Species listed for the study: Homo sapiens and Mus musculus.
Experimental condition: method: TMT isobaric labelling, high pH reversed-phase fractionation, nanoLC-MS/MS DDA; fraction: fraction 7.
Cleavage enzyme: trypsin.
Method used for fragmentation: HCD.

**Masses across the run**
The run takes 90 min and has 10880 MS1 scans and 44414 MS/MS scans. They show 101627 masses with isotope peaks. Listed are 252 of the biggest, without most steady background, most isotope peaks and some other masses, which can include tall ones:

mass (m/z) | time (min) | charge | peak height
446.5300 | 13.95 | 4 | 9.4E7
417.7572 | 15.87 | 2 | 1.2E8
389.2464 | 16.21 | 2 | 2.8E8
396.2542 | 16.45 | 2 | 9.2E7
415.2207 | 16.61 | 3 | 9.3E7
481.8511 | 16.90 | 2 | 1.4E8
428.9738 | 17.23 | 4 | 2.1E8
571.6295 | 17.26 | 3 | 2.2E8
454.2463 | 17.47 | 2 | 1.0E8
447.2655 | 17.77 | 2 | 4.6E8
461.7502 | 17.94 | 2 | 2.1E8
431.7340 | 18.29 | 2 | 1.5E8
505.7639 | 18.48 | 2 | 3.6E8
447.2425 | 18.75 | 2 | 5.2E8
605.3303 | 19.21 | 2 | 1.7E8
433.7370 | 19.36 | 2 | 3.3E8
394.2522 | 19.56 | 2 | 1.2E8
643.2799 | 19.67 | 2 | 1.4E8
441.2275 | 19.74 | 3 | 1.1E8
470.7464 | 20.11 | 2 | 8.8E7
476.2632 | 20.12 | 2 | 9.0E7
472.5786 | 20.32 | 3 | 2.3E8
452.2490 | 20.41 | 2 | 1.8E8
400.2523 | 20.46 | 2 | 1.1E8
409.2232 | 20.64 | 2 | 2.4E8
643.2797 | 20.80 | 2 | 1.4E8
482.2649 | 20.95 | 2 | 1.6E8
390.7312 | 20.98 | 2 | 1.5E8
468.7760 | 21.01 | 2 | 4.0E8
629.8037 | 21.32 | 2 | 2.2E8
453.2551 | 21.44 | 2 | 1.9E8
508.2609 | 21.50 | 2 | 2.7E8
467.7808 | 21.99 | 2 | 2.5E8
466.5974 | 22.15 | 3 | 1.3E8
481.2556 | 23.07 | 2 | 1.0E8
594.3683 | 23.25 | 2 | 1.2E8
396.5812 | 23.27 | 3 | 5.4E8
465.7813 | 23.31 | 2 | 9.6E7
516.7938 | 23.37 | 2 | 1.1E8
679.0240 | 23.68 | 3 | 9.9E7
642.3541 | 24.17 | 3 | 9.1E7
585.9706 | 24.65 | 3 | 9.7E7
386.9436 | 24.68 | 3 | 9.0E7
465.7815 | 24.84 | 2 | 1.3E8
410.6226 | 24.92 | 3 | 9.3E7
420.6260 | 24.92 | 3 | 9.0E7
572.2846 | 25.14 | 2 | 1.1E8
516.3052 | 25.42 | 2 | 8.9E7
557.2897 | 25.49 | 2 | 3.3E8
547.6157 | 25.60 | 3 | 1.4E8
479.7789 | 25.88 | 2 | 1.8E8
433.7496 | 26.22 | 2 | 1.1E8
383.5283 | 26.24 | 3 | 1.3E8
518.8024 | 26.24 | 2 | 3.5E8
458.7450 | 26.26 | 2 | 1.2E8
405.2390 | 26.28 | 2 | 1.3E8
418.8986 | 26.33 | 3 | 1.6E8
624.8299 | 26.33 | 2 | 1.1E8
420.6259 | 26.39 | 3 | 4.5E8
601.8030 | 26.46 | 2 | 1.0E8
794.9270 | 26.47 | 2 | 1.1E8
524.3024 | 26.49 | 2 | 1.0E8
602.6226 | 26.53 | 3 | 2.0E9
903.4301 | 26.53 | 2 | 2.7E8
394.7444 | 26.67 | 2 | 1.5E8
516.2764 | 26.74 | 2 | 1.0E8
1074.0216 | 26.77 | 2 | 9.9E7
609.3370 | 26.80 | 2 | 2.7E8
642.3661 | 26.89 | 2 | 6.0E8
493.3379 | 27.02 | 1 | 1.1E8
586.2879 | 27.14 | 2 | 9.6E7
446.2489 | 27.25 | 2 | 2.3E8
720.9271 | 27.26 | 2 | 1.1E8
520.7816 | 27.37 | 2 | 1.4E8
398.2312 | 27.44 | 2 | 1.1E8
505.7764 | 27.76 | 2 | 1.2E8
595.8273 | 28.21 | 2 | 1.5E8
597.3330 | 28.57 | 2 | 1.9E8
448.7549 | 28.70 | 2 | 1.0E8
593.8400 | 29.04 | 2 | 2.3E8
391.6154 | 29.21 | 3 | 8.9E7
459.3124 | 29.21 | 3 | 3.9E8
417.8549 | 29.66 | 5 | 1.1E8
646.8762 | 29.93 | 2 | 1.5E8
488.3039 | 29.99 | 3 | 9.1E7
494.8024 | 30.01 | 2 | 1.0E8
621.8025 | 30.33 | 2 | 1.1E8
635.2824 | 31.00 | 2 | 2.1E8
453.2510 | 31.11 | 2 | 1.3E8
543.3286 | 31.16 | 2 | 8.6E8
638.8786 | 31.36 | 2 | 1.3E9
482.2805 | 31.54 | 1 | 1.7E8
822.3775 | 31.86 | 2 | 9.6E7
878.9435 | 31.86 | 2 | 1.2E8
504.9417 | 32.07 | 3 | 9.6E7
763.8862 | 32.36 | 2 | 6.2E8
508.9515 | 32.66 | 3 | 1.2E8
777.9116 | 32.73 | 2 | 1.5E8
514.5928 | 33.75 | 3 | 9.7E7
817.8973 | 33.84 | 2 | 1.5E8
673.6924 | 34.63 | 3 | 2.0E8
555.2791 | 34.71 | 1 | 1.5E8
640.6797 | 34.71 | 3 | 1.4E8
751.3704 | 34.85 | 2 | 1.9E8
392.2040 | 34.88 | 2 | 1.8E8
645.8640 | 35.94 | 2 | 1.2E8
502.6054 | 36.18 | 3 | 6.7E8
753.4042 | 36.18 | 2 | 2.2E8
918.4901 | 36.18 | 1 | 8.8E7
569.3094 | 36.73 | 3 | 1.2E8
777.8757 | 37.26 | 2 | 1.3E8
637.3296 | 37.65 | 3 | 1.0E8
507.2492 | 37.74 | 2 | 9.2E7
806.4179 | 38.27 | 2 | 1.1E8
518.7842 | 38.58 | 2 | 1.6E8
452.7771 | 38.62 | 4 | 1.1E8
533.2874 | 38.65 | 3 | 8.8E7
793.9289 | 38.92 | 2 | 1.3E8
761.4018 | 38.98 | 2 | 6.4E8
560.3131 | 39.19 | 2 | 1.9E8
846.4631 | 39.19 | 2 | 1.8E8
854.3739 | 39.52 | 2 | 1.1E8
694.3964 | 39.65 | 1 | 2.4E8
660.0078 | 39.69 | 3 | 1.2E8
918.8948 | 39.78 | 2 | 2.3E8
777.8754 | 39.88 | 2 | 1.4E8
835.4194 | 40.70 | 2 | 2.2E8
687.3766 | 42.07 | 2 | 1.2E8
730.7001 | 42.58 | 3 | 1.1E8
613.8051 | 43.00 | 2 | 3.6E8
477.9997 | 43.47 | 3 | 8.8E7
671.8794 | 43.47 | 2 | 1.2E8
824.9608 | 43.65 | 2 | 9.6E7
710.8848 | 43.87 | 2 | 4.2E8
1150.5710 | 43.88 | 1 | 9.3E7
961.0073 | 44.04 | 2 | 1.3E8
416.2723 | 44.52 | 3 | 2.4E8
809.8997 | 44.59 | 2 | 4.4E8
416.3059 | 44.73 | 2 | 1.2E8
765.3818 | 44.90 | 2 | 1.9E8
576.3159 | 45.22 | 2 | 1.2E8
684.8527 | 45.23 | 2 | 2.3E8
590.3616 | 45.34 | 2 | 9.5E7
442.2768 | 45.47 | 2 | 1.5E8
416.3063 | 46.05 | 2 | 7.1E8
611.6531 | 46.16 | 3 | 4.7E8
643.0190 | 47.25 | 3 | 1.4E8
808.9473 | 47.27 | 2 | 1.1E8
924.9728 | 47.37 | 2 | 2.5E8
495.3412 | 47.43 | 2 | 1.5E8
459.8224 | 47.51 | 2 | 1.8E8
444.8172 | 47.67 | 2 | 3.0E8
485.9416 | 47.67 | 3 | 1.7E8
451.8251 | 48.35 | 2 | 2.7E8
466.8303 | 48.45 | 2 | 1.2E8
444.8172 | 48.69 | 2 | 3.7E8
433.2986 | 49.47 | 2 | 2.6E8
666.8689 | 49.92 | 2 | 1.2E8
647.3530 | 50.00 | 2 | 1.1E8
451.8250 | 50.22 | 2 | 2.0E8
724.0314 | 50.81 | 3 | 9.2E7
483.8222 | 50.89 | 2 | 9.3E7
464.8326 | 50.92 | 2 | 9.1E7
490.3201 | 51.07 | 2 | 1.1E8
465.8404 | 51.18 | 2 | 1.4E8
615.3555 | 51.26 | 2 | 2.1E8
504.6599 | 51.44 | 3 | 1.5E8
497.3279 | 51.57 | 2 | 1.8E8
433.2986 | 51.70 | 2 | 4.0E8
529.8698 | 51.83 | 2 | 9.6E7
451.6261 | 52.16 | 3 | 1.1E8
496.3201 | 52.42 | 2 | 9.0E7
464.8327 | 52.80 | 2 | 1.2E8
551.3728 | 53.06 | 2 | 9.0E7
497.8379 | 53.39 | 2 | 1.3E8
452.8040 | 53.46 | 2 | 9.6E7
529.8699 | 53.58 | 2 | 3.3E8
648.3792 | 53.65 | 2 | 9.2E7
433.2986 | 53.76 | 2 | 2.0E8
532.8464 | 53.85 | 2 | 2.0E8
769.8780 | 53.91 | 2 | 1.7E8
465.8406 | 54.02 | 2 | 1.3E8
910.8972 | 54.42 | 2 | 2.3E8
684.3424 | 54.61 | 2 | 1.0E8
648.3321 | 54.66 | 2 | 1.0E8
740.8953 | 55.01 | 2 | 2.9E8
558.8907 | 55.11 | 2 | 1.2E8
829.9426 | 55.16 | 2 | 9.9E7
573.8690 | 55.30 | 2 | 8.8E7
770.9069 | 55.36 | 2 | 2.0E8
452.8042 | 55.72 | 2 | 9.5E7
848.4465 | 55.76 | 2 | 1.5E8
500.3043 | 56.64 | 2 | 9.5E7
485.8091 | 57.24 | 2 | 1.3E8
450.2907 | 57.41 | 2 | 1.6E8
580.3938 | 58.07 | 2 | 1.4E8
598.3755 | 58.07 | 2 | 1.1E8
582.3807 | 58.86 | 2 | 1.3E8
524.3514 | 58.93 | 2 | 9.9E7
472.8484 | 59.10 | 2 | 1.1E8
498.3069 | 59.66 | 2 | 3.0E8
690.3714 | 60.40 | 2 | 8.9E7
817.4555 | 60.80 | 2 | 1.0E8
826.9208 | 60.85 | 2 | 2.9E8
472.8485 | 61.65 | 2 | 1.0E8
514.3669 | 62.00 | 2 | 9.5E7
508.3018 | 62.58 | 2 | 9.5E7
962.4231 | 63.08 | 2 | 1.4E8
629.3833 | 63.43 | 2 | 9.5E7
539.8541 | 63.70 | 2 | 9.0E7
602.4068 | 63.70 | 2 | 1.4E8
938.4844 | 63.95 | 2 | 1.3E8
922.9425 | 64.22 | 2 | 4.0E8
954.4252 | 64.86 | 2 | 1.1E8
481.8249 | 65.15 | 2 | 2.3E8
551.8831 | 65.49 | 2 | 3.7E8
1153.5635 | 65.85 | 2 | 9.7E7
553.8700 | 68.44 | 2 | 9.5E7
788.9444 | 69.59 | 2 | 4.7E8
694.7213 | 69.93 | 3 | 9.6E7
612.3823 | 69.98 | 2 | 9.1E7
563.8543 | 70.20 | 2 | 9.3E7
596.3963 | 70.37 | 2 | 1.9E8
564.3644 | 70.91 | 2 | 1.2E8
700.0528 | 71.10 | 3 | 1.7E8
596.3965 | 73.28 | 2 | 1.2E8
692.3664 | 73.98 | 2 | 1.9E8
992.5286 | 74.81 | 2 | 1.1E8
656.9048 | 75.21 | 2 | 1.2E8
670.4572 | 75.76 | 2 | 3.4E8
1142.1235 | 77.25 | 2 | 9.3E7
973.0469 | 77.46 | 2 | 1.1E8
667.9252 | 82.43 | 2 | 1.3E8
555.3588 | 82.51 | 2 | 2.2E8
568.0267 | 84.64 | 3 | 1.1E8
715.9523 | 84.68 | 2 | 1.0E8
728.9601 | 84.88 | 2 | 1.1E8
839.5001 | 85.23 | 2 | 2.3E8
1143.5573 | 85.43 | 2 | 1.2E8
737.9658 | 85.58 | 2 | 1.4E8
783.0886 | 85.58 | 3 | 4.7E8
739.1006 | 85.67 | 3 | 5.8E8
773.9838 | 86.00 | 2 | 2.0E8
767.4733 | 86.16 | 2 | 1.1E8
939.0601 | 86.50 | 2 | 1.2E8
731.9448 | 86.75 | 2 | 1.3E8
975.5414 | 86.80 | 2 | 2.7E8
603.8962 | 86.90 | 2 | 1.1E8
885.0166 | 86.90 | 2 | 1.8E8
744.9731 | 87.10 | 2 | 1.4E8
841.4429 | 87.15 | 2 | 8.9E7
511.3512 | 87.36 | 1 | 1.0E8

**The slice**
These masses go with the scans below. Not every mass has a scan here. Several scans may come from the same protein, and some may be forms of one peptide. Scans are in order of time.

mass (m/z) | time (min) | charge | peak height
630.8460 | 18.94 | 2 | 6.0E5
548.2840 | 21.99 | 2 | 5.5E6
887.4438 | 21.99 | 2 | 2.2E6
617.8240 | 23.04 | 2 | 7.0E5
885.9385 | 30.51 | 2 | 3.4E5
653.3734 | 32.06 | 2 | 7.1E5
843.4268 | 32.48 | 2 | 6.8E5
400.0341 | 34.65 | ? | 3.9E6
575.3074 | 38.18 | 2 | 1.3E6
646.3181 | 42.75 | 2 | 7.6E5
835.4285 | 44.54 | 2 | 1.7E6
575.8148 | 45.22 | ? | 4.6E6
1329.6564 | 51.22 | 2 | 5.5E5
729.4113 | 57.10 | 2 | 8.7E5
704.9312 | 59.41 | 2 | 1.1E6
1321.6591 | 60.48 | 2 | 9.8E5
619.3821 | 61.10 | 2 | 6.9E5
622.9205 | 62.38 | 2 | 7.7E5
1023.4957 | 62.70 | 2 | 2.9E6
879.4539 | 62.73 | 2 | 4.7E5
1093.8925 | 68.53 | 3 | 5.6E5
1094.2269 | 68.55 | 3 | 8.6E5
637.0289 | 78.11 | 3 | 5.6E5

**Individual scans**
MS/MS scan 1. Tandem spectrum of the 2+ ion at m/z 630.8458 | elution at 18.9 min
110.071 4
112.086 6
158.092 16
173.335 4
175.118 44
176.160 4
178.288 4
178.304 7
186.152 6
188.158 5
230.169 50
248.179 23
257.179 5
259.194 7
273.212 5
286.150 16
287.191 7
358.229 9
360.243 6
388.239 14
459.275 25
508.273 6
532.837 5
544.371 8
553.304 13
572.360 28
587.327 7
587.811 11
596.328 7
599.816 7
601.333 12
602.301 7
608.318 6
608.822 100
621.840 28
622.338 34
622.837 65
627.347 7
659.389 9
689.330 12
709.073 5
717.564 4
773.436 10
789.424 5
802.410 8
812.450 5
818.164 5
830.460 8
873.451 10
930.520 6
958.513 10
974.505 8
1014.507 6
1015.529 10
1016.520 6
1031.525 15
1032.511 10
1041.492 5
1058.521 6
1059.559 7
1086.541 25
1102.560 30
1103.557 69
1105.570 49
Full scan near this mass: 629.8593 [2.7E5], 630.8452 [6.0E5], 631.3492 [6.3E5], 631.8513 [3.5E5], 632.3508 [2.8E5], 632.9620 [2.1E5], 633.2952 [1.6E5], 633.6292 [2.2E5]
Ions assigned: 175.118 is y1; 602.301 is y6; 689.330 is y7; 802.410 is y8; 873.451 is y9; 974.505 is y10; 287.191 is b1; 388.239 is b2; 459.275 is b3; 572.360 is b4; 659.389 is b5; 773.436 is b6; 830.460 is b7; 958.513 is b8; 1015.529 is b9; 158.092 is y1-NH3; 286.150 is y3-NH3; 812.450 is b7-H2O; 259.194 is a1; 360.243 is a2; 930.520 is a8; 621.840 is p-H2O 2+; 622.338 is p-NH3 2+; 112.086 is imm. R-NH3; 230.169 is whole tag
Leading candidate: [TMT6plex]-GTALSNGQGAR
Chance of being right: 99%
Lower-ranked matches: nothing close
Protein: Cytoplasmic protein NCK2 (Nck2, O55033)

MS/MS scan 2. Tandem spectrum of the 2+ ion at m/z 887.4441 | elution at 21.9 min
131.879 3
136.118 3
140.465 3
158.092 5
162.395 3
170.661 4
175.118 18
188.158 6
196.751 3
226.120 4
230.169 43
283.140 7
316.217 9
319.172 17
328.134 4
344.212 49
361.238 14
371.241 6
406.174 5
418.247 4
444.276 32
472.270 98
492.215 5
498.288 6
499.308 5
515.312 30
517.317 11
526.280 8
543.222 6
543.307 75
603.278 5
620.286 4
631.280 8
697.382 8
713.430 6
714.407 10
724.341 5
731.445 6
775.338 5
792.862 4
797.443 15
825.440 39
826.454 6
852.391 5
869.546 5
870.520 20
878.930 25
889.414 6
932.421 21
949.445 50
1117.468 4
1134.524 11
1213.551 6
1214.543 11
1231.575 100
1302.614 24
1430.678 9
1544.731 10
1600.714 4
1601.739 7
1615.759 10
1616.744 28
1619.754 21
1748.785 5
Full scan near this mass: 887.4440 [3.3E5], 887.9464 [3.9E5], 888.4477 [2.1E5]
Ions assigned: 175.118 is y1; 319.172 is y3; 724.341 is y6; 852.391 is y8; 949.445 is y9; 1134.524 is y11; 1231.575 is y12; 1302.614 is y13; 1430.678 is y14; 344.212 is b1; 472.270 is b2; 543.307 is b3; 697.382 is b5; 825.440 is b6; 158.092 is y1-NH3; 492.215 is y4-NH3; 932.421 is y9-NH3; 1214.543 is y12-NH3; 526.280 is b3-NH3; 316.217 is a1; 444.276 is a2; 515.312 is a3; 797.443 is a6; 878.930 is p-NH3 2+; 226.120 is internal QP; 283.140 is internal PGQ; 631.280 is internal PGASQW[Trp->Kynurenin]; 230.169 is whole tag
Leading candidate: [TMT6plex]-NQAPGQPGASQW[Trp->Kynurenin]GSR
Chance of being right: 90%
Lower-ranked matches: nothing close
Protein: DAZ-associated protein 1 (Dazap1, Q9JII5)

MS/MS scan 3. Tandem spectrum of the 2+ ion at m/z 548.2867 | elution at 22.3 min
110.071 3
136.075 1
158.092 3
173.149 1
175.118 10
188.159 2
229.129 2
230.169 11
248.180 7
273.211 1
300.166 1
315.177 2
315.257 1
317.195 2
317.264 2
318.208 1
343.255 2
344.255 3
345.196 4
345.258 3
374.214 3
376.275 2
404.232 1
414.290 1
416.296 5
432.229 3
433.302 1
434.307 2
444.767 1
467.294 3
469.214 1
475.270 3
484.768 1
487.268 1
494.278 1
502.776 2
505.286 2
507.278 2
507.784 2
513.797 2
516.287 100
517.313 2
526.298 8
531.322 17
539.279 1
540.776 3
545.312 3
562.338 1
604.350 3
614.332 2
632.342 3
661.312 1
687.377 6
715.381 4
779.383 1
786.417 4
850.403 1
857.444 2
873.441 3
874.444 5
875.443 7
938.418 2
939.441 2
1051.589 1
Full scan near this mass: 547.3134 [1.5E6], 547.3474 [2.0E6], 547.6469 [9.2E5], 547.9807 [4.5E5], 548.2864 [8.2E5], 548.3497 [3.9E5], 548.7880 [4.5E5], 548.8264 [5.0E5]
Ions assigned: 175.118 is y1; 317.195 is y3; 345.196 is b1; 432.229 is b2; 545.312 is b3; 632.342 is b4; 779.383 is b5; 850.403 is b6; 158.092 is y1-NH3; 229.129 is y2-NH3; 300.166 is y3-NH3; 687.377 is y7-CH4SO; 614.332 is b4-H2O; 715.381 is b5-CH4SO; 786.417 is b6-CH4SO; 404.232 is a2; 517.313 is a3; 604.350 is a4; 516.287 is p-CH4SO 2+; 539.279 is p-H2O 2+; 230.169 is whole tag
Leading candidate: [TMT6plex]-DSLSM[Oxidation]AAR
Chance of being right: 90%
Lower-ranked matches: nothing close
Protein: Phosphoribosylformylglycinamidine synthase (Pfas, Q5SUR0)

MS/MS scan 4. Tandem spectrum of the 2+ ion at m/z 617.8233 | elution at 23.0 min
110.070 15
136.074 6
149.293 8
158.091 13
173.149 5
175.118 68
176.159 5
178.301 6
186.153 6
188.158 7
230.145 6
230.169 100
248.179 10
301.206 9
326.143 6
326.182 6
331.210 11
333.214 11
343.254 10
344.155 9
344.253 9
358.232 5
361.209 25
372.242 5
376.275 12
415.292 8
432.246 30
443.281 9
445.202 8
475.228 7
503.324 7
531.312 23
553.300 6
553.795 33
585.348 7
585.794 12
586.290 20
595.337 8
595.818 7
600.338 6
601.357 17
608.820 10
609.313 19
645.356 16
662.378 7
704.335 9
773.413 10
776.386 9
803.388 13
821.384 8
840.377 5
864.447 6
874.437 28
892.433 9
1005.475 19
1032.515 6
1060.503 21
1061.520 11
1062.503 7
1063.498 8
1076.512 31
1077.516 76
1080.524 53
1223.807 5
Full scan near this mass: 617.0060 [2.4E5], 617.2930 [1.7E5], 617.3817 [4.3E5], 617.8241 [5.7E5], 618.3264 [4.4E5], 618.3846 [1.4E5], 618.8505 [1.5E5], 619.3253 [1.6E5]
Ions assigned: 175.118 is y1; 704.335 is y6; 803.388 is y7; 874.437 is y8; 361.209 is b1; 432.246 is b2; 531.312 is b3; 645.356 is b4; 773.413 is b5; 158.091 is y1-NH3; 344.155 is y3-NH3; 445.202 is y4-NH3; 333.214 is a1; 503.324 is a3; 608.820 is p-H2O 2+; 609.313 is p-NH3 2+; 230.169 is whole tag
Leading candidate: [TMT6plex]-MAVNQTGER
Chance of being right: 99%
Lower-ranked matches: nothing close
Protein: Serine-protein kinase ATM (Atm, Q62388)

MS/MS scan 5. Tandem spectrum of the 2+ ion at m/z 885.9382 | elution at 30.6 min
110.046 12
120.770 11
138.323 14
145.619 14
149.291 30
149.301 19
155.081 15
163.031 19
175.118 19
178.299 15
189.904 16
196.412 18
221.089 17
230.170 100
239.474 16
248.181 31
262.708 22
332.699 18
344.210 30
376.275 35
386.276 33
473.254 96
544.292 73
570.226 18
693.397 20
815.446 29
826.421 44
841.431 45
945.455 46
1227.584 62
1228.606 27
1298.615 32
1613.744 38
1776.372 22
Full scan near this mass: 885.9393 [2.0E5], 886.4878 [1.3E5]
Ions assigned: 175.118 is y1; 945.455 is y9; 1227.584 is y12; 1298.615 is y13; 344.210 is b1; 473.254 is b2; 544.292 is b3; 826.421 is b6; 230.170 is whole tag
Leading candidate: [TMT6plex]-NQ[Deamidated]APGQPGASQWGSR
Chance of being right: 80%
Lower-ranked matches: [TMT6plex]-N[Deamidated]QAPGQPGASQWGSR (prob. 5%); something else (prob. 15%)
The fragments leave the site open.
Protein: DAZ-associated protein 1 (Dazap1, Q9JII5)

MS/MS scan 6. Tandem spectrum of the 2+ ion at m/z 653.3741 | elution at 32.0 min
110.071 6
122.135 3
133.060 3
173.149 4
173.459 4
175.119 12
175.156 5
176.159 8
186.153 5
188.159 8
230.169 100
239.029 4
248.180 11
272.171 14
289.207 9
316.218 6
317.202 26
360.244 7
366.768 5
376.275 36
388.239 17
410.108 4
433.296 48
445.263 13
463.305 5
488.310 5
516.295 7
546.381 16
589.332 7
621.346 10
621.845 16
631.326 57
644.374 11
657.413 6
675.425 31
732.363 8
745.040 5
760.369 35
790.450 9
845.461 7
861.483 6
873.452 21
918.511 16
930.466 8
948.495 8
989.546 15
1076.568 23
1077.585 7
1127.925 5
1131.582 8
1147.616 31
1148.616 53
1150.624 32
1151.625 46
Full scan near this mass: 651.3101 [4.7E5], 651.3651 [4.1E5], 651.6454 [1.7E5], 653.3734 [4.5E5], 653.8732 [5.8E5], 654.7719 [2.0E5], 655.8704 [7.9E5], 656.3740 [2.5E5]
Ions assigned: 376.275 is y1; 433.296 is y2; 546.381 is y3; 675.425 is y4; 790.450 is y5; 861.483 is y6; 918.511 is y7; 989.546 is y8; 317.202 is b1; 388.239 is b2; 445.263 is b3; 516.295 is b4; 631.326 is b5; 760.369 is b6; 873.452 is b7; 930.466 is b8; 657.413 is y4-H2O; 289.207 is a1; 360.244 is a2; 845.461 is a7; 644.374 is p-H2O 2+; 230.169 is whole tag
Leading candidate: [TMT6plex]-SAGADEIGK[TMT6plex]
Chance of being right: 99%
Lower-ranked matches: nothing close
Protein: DAZ-associated protein 1 (Dazap1, Q9JII5)

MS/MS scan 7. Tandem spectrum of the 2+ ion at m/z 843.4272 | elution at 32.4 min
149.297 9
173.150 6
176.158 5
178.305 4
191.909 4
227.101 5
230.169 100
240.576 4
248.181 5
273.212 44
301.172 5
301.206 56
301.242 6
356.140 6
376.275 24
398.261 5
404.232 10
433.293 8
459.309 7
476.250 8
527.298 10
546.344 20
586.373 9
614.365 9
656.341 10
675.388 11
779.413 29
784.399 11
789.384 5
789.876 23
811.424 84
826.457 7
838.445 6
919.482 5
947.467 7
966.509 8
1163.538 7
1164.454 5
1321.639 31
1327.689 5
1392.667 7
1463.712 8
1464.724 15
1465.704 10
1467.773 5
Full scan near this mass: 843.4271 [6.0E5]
Ions assigned: 376.275 is y1; 301.206 is b1; 398.261 is b2; 527.298 is b3; 656.341 is b4; 784.399 is b6; 947.467 is b7; 1163.538 is b9; 459.309 is y2-CH4SO; 546.344 is y3-CH4SO; 675.388 is y4-CH4SO; 838.445 is y5-CH4SO; 966.509 is y7-CH4SO; 1321.639 is y10-CH4SO; 273.212 is a1; 811.424 is p-CH4SO 2+; 230.169 is whole tag
Leading candidate: [TMT6plex]-APEEGAYESM[Oxidation]K[TMT6plex]
Chance of being right: 99%
Lower-ranked matches: nothing close
Protein: Serine-protein kinase ATM (Atm, Q62388)

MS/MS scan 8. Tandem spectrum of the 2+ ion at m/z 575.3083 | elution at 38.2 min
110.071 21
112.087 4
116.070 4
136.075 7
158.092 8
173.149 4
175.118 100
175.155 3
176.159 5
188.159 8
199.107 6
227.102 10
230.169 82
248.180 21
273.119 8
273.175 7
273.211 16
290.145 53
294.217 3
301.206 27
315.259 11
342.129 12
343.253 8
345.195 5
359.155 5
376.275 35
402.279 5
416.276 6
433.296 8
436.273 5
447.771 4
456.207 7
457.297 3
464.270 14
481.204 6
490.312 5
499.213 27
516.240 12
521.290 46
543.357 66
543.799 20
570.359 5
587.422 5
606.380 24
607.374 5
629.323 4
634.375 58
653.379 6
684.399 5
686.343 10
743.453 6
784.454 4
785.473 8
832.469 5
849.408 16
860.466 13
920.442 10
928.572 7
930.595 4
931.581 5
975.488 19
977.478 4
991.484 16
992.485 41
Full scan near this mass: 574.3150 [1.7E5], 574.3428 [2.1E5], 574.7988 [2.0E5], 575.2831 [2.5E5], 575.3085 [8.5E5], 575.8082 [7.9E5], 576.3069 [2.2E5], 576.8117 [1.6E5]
Ions assigned: 175.118 is y1; 290.145 is y2; 516.240 is y4; 629.323 is y5; 686.343 is y6; 849.408 is y7; 301.206 is b1; 464.270 is b2; 521.290 is b3; 634.375 is b4; 860.466 is b6; 975.488 is b7; 158.092 is y1-NH3; 273.119 is y2-NH3; 499.213 is y4-NH3; 273.211 is a1; 436.273 is a2; 606.380 is a4; 832.469 is a6; 199.107 is internal PE-CO; 227.102 is internal PE; 342.129 is internal PED; 112.087 is imm. R-NH3; 136.075 is imm. Y; 230.169 is whole tag
Leading candidate: [TMT6plex]-AYGLPEDR
Chance of being right: 99%
Lower-ranked matches: nothing close
Protein: Serine-protein kinase ATM (Atm, Q62388)

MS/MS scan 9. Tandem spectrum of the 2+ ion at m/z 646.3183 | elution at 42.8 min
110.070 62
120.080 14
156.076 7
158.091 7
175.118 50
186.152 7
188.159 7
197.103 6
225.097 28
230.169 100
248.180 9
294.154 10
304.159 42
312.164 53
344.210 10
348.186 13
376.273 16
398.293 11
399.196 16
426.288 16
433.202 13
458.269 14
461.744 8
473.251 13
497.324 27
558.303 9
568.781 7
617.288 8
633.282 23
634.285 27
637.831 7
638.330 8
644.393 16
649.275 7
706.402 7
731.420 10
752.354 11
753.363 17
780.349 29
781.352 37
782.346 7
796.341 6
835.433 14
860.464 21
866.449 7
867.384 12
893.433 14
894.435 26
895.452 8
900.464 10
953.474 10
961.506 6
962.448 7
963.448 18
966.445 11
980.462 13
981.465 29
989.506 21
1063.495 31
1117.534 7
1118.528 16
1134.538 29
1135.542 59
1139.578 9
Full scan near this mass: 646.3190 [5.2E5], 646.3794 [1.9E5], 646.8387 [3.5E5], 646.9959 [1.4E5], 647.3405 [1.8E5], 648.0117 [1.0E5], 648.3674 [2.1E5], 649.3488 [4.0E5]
Ions assigned: none
Leading candidate: not identified

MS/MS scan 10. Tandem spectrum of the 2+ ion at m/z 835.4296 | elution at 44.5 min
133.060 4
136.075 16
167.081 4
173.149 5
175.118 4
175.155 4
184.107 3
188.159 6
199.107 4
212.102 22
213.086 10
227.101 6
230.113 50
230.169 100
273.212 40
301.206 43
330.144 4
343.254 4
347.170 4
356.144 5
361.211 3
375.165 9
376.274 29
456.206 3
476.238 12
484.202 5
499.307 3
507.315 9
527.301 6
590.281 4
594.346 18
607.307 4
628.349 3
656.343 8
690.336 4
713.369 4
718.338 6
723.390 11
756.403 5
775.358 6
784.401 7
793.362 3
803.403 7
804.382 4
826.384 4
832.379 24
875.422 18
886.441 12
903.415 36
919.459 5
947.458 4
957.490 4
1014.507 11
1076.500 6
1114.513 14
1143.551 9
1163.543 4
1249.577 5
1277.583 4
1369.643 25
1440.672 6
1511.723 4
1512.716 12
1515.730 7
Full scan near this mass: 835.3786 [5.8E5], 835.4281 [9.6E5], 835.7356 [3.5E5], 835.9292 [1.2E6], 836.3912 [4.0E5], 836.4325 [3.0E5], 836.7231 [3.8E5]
Against scan 7, the neutral mass is about 16.00 Da lighter. Shared peaks include scan 7's b1, b3, b4, b6, b7, b9 and y1.
Ions assigned: 376.274 is y1; 507.315 is y2; 594.346 is y3; 723.390 is y4; 886.441 is y5; 957.490 is y6; 1014.507 is y7; 1143.551 is y8; 1369.643 is y10; 301.206 is b1; 527.301 is b3; 656.343 is b4; 713.369 is b5; 784.401 is b6; 947.458 is b7; 1076.500 is b8; 1163.543 is b9; 273.212 is a1; 499.307 is a3; 628.349 is a4; 756.403 is a6; 356.144 is internal PEE; 484.202 is internal PEEGA; 136.075 is imm. Y; 230.169 is whole tag
Leading candidate: [TMT6plex]-APEEGAYESMK[TMT6plex]
Chance of being right: 99%
Lower-ranked matches: nothing close
Protein: Serine-protein kinase ATM (Atm, Q62388)

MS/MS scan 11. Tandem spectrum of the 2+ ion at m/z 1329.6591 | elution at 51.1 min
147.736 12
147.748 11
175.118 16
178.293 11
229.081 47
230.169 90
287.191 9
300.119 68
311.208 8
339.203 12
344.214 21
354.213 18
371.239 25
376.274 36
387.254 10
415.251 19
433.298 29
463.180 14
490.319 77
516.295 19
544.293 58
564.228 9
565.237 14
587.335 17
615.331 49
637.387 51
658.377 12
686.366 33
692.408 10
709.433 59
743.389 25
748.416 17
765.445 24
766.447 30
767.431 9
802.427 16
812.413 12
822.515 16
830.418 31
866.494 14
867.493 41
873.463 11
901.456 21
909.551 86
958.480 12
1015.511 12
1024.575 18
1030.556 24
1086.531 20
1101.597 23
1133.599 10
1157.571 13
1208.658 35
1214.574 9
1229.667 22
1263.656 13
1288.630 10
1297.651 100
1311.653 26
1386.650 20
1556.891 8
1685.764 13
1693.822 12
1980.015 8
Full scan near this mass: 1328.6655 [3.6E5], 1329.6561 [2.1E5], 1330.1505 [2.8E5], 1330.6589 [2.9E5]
Ions assigned: 175.118 is y1; 371.239 is y3; 709.433 is y6; 822.515 is y7; 909.551 is y8; 1024.575 is y9; 287.191 is b1; 344.214 is b2; 415.251 is b3; 544.293 is b4; 615.331 is b5; 686.366 is b6; 743.389 is b7; 830.418 is b8; 901.456 is b9; 958.480 is b10; 1015.511 is b11; 1086.531 is b12; 1157.571 is b13; 1386.650 is b16; 354.213 is y3-NH3; 692.408 is y6-NH3; 1208.658 is y11-CH4SO; 812.413 is b8-H2O; 1685.764 is b19-CH4SO; 387.254 is a3; 516.295 is a4; 587.335 is a5; 802.427 is a8; 873.463 is a9; 1297.651 is p-CH4SO 2+; 339.203 is internal PLQ; 230.169 is whole tag
Leading candidate: [TMT6plex]-GGAEAAGSAGGAAGGDM[Oxidation]TDSIPLQPVR
Chance of being right: 90%
Lower-ranked matches: nothing close
Protein: Phospholipid-transporting ATPase (Atp9a, Q6DI68)

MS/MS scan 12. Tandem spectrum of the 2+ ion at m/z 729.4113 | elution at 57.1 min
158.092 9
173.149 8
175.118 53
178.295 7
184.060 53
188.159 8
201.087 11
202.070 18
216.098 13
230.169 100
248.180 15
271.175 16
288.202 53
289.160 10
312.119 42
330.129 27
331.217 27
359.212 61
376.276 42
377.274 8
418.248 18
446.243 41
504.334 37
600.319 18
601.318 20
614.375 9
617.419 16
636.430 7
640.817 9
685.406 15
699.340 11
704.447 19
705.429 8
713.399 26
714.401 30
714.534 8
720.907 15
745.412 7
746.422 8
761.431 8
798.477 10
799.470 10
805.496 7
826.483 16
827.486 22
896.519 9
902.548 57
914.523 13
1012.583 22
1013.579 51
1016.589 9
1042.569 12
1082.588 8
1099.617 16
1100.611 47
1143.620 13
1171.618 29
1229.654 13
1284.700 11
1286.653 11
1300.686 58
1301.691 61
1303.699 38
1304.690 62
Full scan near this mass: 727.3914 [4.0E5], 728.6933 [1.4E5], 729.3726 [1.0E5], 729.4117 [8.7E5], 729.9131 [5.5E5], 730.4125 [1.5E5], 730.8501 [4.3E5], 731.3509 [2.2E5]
Ions assigned: 175.118 is y1; 288.202 is y2; 745.412 is y6; 1012.583 is y9; 1099.617 is y10; 359.212 is b1; 446.243 is b2; 600.319 is b4; 713.399 is b5; 826.483 is b6; 158.092 is y1-NH3; 271.175 is y2-NH3; 1082.588 is y10-NH3; 331.217 is a1; 418.248 is a2; 685.406 is a5; 230.169 is whole tag
Leading candidate: [TMT6plex]-ESPGILSQELR
Chance of being right: 90%
Lower-ranked matches: nothing close
Protein: Protein limb expression 1 homolog (Lix1, Q6P566)

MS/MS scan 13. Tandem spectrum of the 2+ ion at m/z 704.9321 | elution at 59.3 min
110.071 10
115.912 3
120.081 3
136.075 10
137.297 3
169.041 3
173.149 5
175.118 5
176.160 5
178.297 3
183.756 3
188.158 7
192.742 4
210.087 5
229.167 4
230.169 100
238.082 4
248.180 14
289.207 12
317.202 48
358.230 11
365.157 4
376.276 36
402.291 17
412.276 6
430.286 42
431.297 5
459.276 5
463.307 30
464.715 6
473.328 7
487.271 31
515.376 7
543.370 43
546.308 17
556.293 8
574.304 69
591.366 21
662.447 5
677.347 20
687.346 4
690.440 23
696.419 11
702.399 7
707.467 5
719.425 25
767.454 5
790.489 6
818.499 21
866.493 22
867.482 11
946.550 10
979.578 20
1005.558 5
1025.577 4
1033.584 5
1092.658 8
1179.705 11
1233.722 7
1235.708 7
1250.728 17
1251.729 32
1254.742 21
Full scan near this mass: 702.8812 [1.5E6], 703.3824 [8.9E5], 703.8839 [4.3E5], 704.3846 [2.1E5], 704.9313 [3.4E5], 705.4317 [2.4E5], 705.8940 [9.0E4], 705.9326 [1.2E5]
Ions assigned: 376.276 is y1; 463.307 is y2; 591.366 is y3; 719.425 is y4; 866.493 is y5; 979.578 is y6; 1092.658 is y7; 317.202 is b1; 430.286 is b2; 543.370 is b3; 690.440 is b4; 818.499 is b5; 946.550 is b6; 1033.584 is b7; 702.399 is y4-NH3; 412.276 is b2-H2O; 289.207 is a1; 402.291 is a2; 515.376 is a3; 662.447 is a4; 696.419 is p-NH3 2+; 120.081 is imm. F; 230.169 is whole tag
Leading candidate: [TMT6plex]-SILFQQSK[TMT6plex]
Chance of being right: 99%
Lower-ranked matches: nothing close
Protein: Tryptophan--tRNA ligase, mitochondrial (Wars2, Q9CYK1)

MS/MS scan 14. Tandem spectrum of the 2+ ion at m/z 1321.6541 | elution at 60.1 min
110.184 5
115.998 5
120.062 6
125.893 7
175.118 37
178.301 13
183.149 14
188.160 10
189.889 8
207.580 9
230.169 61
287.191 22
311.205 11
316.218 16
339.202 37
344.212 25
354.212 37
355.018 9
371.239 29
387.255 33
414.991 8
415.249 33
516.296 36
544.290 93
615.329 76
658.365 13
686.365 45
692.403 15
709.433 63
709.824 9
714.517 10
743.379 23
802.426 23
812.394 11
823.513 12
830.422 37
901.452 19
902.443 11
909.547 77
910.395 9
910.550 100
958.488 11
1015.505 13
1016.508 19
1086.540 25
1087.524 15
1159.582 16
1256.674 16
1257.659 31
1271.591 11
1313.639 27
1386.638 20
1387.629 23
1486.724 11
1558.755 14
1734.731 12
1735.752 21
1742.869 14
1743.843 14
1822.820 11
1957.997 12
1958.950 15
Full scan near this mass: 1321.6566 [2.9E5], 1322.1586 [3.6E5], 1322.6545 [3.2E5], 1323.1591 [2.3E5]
Compared with scan 11, the neutral mass is about 16.01 Da lighter. The peaks in common include scan 11's b10, b11, b12, b16, y1, y3, y6 and y8.
Ions assigned: 175.118 is y1; 371.239 is y3; 709.433 is y6; 909.547 is y8; 1256.674 is y11; 287.191 is b1; 344.212 is b2; 415.249 is b3; 544.290 is b4; 615.329 is b5; 686.365 is b6; 743.379 is b7; 830.422 is b8; 901.452 is b9; 958.488 is b10; 1015.505 is b11; 1086.540 is b12; 1386.638 is b16; 354.212 is y3-NH3; 692.403 is y6-NH3; 316.218 is a2; 387.255 is a3; 516.296 is a4; 802.426 is a8; 339.202 is internal PLQ; 230.169 is whole tag
Leading candidate: [TMT6plex]-GGAEAAGSAGGAAGGDMTDSIPLQPVR
Chance of being right: 99%
Lower-ranked matches: nothing close
Protein: Phospholipid-transporting ATPase (Atp9a, Q6DI68)

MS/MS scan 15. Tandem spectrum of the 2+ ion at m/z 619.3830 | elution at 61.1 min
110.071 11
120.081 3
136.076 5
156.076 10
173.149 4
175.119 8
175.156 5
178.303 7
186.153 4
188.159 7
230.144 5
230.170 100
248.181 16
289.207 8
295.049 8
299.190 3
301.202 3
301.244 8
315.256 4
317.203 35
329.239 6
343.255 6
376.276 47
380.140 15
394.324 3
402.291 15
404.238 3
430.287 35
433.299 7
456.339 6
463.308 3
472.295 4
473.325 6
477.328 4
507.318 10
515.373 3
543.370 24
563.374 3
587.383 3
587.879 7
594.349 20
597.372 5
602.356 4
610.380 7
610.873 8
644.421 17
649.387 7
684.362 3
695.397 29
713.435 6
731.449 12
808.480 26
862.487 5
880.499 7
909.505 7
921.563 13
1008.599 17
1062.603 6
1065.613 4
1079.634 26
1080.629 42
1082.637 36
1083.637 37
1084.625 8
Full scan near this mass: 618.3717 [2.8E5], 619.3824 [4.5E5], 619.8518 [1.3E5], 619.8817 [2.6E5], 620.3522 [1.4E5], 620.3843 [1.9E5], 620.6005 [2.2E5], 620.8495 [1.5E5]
Ions assigned: 376.276 is y1; 507.318 is y2; 594.349 is y3; 695.397 is y4; 808.480 is y5; 921.563 is y6; 317.203 is b1; 430.287 is b2; 543.370 is b3; 644.421 is b4; 731.449 is b5; 862.487 is b6; 713.435 is b5-H2O; 289.207 is a1; 402.291 is a2; 515.373 is a3; 610.380 is p-H2O 2+; 610.873 is p-NH3 2+; 230.170 is whole tag
Leading candidate: [TMT6plex]-SILTSMK[TMT6plex]
Chance of being right: 99%
Lower-ranked matches: nothing close
Protein: Tryptophan--tRNA ligase, mitochondrial (Wars2, Q9CYK1)

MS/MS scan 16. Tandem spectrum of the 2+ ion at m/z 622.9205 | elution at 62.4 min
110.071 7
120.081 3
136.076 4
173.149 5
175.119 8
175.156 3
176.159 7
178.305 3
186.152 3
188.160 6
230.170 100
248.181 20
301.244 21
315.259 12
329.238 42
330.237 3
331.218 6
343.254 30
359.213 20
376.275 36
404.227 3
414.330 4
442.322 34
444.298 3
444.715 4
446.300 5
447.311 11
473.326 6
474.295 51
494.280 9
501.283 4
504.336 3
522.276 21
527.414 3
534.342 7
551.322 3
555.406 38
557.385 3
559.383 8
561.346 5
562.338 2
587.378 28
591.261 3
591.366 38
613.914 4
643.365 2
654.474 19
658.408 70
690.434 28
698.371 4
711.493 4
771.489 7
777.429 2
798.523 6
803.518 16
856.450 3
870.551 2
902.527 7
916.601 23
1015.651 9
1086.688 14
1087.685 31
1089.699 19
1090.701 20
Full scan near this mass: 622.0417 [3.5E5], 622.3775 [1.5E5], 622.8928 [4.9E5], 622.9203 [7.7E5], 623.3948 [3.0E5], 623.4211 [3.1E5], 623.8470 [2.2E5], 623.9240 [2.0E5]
Ions assigned: 376.275 is y1; 447.311 is y2; 534.342 is y3; 591.366 is y4; 690.434 is y5; 803.518 is y6; 916.601 is y7; 329.238 is b1; 442.322 is b2; 555.406 is b3; 654.474 is b4; 711.493 is b5; 798.523 is b6; 301.244 is a1; 414.330 is a2; 527.414 is a3; 613.914 is p-H2O 2+; 230.170 is whole tag
Leading candidate: [TMT6plex]-VLLVGSAK[TMT6plex]
Chance of being right: 90%
Lower-ranked matches: [TMT6plex]-VIIVGSAK[TMT6plex] (prob. 10%)
I/L variants: identical fragment masses.
Protein: Tryptophan--tRNA ligase, mitochondrial (Wars2, Q9CYK1) (or a close relative)

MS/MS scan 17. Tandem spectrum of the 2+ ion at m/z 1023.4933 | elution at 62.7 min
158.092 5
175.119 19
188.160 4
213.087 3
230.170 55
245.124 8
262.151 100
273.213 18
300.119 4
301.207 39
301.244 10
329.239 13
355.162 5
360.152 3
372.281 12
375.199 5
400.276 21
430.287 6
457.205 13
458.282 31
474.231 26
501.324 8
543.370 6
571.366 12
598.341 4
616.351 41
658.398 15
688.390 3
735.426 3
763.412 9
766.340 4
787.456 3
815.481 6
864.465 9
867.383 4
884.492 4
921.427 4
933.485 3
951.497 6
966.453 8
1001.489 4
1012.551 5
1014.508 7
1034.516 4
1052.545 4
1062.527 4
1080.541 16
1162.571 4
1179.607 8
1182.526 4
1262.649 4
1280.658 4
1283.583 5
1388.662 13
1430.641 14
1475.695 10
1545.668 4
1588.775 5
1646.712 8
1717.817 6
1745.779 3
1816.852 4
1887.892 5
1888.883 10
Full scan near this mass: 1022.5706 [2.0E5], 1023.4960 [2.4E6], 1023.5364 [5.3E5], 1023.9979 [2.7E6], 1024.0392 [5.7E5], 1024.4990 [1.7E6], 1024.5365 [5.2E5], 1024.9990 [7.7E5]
Ions assigned: 175.119 is y1; 262.151 is y2; 474.231 is y4; 766.340 is y6; 867.383 is y7; 966.453 is y8; 1182.526 is y10; 1283.583 is y11; 1430.641 is y12; 1545.668 is y13; 1646.712 is y14; 1745.779 is y15; 301.207 is b1; 400.276 is b2; 501.324 is b3; 616.351 is b4; 763.412 is b5; 864.465 is b6; 951.497 is b7; 1080.541 is b8; 1179.607 is b9; 1280.658 is b10; 158.092 is y1-NH3; 245.124 is y2-NH3; 360.152 is y3-NH3; 457.205 is y4-NH3; 598.341 is b4-H2O; 933.485 is b7-H2O; 1062.527 is b8-H2O; 1262.649 is b10-H2O; 273.213 is a1; 372.281 is a2; 735.426 is a5; 1052.545 is a8; 213.087 is internal PD; 300.119 is internal PDS; 230.170 is whole tag
Leading candidate: [TMT6plex]-AVTDFTSEVTYEPDSR
Chance of being right: 99%
Lower-ranked matches: nothing close
Protein: Tryptophan--tRNA ligase, mitochondrial (Wars2, Q9CYK1)
Probably mixed in: [TMT6plex]-VEISPEQLSAASTEAER (2+), giving 375.199 is y3; 458.282 is b2; 571.366 is b3; 658.398 is b4; 884.492 is b6; 921.427 is y9; 1012.551 is b7; 1034.516 is y10; 1162.571 is y11; 1388.662 is y13; 1475.695 is y14; 1588.775 is y15; 1717.817 is y16

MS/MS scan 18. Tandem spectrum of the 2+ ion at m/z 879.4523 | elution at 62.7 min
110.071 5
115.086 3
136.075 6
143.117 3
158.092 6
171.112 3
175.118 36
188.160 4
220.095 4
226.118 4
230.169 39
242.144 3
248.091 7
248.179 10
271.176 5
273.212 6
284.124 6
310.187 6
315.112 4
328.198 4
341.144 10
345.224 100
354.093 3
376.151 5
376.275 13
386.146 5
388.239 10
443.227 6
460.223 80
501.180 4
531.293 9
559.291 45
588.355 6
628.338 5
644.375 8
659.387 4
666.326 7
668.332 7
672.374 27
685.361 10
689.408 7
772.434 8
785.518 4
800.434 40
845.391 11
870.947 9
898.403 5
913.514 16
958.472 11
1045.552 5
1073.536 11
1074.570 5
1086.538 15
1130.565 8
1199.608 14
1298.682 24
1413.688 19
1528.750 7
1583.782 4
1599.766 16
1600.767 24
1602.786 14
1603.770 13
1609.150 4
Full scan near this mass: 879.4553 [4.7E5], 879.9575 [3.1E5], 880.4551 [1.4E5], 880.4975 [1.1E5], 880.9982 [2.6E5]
Ions assigned: 175.118 is y1; 345.224 is y3; 531.293 is y5; 628.338 is y6; 685.361 is y7; 845.391 is y8; 958.472 is y9; 1086.538 is y10; 1199.608 is y11; 460.223 is b2; 559.291 is b3; 672.374 is b4; 800.434 is b5; 913.514 is b6; 1073.536 is b7; 1130.565 is b8; 1413.688 is b11; 1583.782 is b13; 158.092 is y1-NH3; 271.176 is y2-NH3; 328.198 is y3-NH3; 443.227 is y4-NH3; 668.332 is y7-NH3; 644.375 is a4; 772.434 is a5; 1045.552 is a7; 870.947 is p-NH3 2+; 143.117 is internal GI-CO; 171.112 is internal GI; 226.118 is internal GPA; 284.124 is internal PAD; 315.112 is internal C[Carbamidomethyl]GP; 341.144 is internal GPAD; 386.146 is internal C[Carbamidomethyl]GPA; 230.169 is whole tag
Leading candidate: [TMT6plex]-DDVIQIC[Carbamidomethyl]GPADGIR
Chance of being right: 99%
Lower-ranked matches: nothing close
Protein: Alpha-globin transcription factor CP2 (Tfcp2, Q9ERA0)

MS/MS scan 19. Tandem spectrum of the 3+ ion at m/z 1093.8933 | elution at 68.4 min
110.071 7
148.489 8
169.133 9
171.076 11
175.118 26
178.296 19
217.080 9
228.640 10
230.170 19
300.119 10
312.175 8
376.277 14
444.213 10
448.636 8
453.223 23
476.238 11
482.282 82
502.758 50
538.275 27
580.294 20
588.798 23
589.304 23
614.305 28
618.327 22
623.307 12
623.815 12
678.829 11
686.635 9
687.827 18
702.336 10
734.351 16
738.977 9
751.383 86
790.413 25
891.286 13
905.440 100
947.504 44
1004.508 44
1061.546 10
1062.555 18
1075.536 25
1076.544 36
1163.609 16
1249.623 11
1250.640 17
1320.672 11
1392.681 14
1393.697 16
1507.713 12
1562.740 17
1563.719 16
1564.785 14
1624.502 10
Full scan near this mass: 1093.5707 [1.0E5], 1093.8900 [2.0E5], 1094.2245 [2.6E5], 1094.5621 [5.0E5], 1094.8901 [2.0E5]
Ions assigned: 175.118 is y1; 312.175 is y2; 482.282 is y4; 751.383 is y7; 947.504 is y9; 1061.546 is y10; 1249.623 is y12; 1320.672 is y13; 618.327 is b4; 790.413 is b6; 905.440 is b7; 1004.508 is b8; 1075.536 is b9; 734.351 is y7-NH3; 217.080 is internal SE; 110.071 is imm. H; 230.170 is whole tag
Leading candidate: [TMT6plex]-TSAETADVATSELLVNQASTNPVPGDGLHR
Chance of being right: 99%
Lower-ranked matches: nothing close
Protein: Target of EGR1 protein 1 (Toe1, Q9D2E2)

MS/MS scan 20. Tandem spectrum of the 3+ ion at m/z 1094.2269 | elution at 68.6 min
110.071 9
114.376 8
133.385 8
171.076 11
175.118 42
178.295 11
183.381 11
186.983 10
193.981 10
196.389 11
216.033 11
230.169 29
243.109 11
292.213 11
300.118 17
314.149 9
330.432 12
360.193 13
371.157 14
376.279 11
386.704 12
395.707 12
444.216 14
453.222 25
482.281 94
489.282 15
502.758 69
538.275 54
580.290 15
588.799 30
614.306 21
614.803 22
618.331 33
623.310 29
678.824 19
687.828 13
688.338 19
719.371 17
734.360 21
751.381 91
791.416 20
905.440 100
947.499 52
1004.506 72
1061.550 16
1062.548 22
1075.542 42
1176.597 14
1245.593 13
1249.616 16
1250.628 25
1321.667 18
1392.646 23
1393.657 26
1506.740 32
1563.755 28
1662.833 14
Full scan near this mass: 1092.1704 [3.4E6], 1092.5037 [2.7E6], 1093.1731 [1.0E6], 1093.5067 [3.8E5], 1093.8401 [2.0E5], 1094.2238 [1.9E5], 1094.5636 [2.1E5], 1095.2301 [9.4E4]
Ions assigned: 175.118 is y1; 482.281 is y4; 751.381 is y7; 947.499 is y9; 1061.550 is y10; 1249.616 is y12; 489.282 is b3; 618.331 is b4; 719.371 is b5; 905.440 is b7; 1004.506 is b8; 1075.542 is b9; 1176.597 is b10; 1392.646 is b12; 580.290 is y5-NH3; 734.360 is y7-NH3; 1245.593 is b11-H2O; 243.109 is internal NQ; 110.071 is imm. H; 230.169 is whole tag; 1062.548 is y10 isotope; 1250.628 is y12 isotope; 1393.657 is b12 isotope
Leading candidate: [TMT6plex]-TSAETADVATSELLVNQASTNPVPGDGLHR picked at isotope +1
Chance of being right: 85%
Lower-ranked matches: something else (prob. 15%)
Protein: Target of EGR1 protein 1 (Toe1, Q9D2E2)

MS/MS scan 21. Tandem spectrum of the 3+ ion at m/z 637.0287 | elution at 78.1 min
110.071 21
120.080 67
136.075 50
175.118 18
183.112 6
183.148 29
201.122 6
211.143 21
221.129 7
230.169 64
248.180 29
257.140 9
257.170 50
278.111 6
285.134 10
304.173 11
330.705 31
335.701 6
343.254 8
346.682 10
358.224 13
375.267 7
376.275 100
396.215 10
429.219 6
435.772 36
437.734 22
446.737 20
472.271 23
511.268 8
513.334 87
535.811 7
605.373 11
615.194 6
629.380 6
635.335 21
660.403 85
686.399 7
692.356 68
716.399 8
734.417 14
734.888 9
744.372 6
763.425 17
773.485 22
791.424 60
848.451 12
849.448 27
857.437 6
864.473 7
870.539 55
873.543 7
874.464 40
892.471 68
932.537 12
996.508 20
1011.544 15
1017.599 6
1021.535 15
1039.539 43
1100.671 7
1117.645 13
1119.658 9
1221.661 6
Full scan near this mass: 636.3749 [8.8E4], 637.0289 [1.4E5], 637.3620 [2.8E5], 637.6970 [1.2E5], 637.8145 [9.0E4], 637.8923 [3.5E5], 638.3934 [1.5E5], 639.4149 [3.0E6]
Ions assigned: 376.275 is y1; 513.334 is y2; 257.170 is y2 2+; 660.403 is y3; 330.705 is y3 2+; 773.485 is y4; 870.539 is y5; 435.772 is y5 2+; 1017.599 is y6; 358.224 is b1; 472.271 is b2; 635.335 is b3; 692.356 is b4; 791.424 is b5; 892.471 is b6; 1039.539 is b7; 874.464 is b6-H2O; 1021.535 is b7-H2O; 763.425 is a5; 864.473 is a6; 1011.544 is a7; 183.112 is internal VT-H2O; 183.148 is internal PI-CO; 201.122 is internal VT; 211.143 is internal PI; 257.140 is internal FH-CO; 278.111 is internal NY; 285.134 is internal FH; 110.071 is imm. H; 120.080 is imm. F; 136.075 is imm. Y; 230.169 is whole tag
Leading candidate: [TMT6plex]-QNYGVTFPIFHK[TMT6plex]
Chance of being right: 99%
Lower-ranked matches: nothing close
Protein: Probable glutathione peroxidase 8 (Gpx8, Q9D7B7)

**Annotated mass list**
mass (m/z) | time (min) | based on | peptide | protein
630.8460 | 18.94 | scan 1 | [TMT6plex]-GTALSNGQGAR | Nck2
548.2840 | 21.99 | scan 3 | [TMT6plex]-DSLSM[Oxidation]AAR | Pfas
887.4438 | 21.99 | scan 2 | [TMT6plex]-NQAPGQPGASQW[Trp->Kynurenin]GSR | Dazap1
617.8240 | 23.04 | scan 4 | [TMT6plex]-MAVNQTGER | Atm
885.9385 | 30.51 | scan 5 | [TMT6plex]-NQ[Deamidated]APGQPGASQWGSR (site uncertain) | Dazap1
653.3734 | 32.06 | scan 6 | [TMT6plex]-SAGADEIGK[TMT6plex] | Dazap1
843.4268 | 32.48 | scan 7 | [TMT6plex]-APEEGAYESM[Oxidation]K[TMT6plex] | Atm
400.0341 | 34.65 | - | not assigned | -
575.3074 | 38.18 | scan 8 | [TMT6plex]-AYGLPEDR | Atm
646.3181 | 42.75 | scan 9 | not assigned | -
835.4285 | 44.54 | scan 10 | [TMT6plex]-APEEGAYESMK[TMT6plex] | Atm
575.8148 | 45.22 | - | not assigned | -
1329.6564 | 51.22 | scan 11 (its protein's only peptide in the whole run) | [TMT6plex]-GGAEAAGSAGGAAGGDM[Oxidation]TDSIPLQPVR | Atp9a (rests on one peptide)
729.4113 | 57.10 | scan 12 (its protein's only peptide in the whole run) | [TMT6plex]-ESPGILSQELR | Lix1 (rests on one peptide)
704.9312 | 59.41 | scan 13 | [TMT6plex]-SILFQQSK[TMT6plex] | Wars2
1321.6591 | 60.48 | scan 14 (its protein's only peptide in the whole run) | [TMT6plex]-GGAEAAGSAGGAAGGDMTDSIPLQPVR | Atp9a (rests on one peptide)
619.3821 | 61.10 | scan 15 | [TMT6plex]-SILTSMK[TMT6plex] | Wars2
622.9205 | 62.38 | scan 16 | [TMT6plex]-VLLVGSAK[TMT6plex] | Wars2 (or a close relative)
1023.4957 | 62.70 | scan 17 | [TMT6plex]-AVTDFTSEVTYEPDSR | Wars2
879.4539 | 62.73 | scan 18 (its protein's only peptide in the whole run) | [TMT6plex]-DDVIQIC[Carbamidomethyl]GPADGIR | Tfcp2 (rests on one peptide)
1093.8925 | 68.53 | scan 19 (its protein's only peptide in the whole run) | [TMT6plex]-TSAETADVATSELLVNQASTNPVPGDGLHR | Toe1 (rests on one peptide)
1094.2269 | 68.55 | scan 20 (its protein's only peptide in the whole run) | [TMT6plex]-TSAETADVATSELLVNQASTNPVPGDGLHR picked at isotope +1 | Toe1 (rests on one peptide)
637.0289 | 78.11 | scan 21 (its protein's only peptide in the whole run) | [TMT6plex]-QNYGVTFPIFHK[TMT6plex] | Gpx8 (rests on one peptide)

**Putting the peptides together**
- Scans 2, 5 and 6: 2 peptides of DAZ-associated protein 1 (Dazap1, Q9JII5). These scans cover residues 3-11 and 195-209 of its 406 residues.
- Scans 4, 7, 8 and 10: 3 peptides of Serine-protein kinase ATM (Atm, Q62388). These scans cover residues 297-307, 1663-1671 and 1705-1712 of its 3066 residues.
- Scans 13, 15, 16 and 17: 4 peptides of Tryptophan--tRNA ligase, mitochondrial (Wars2, Q9CYK1). These scans cover residues 109-116, 209-215, 254-269 and 334-341 of its 360 residues. 1 of the peptides could also come from a close relative.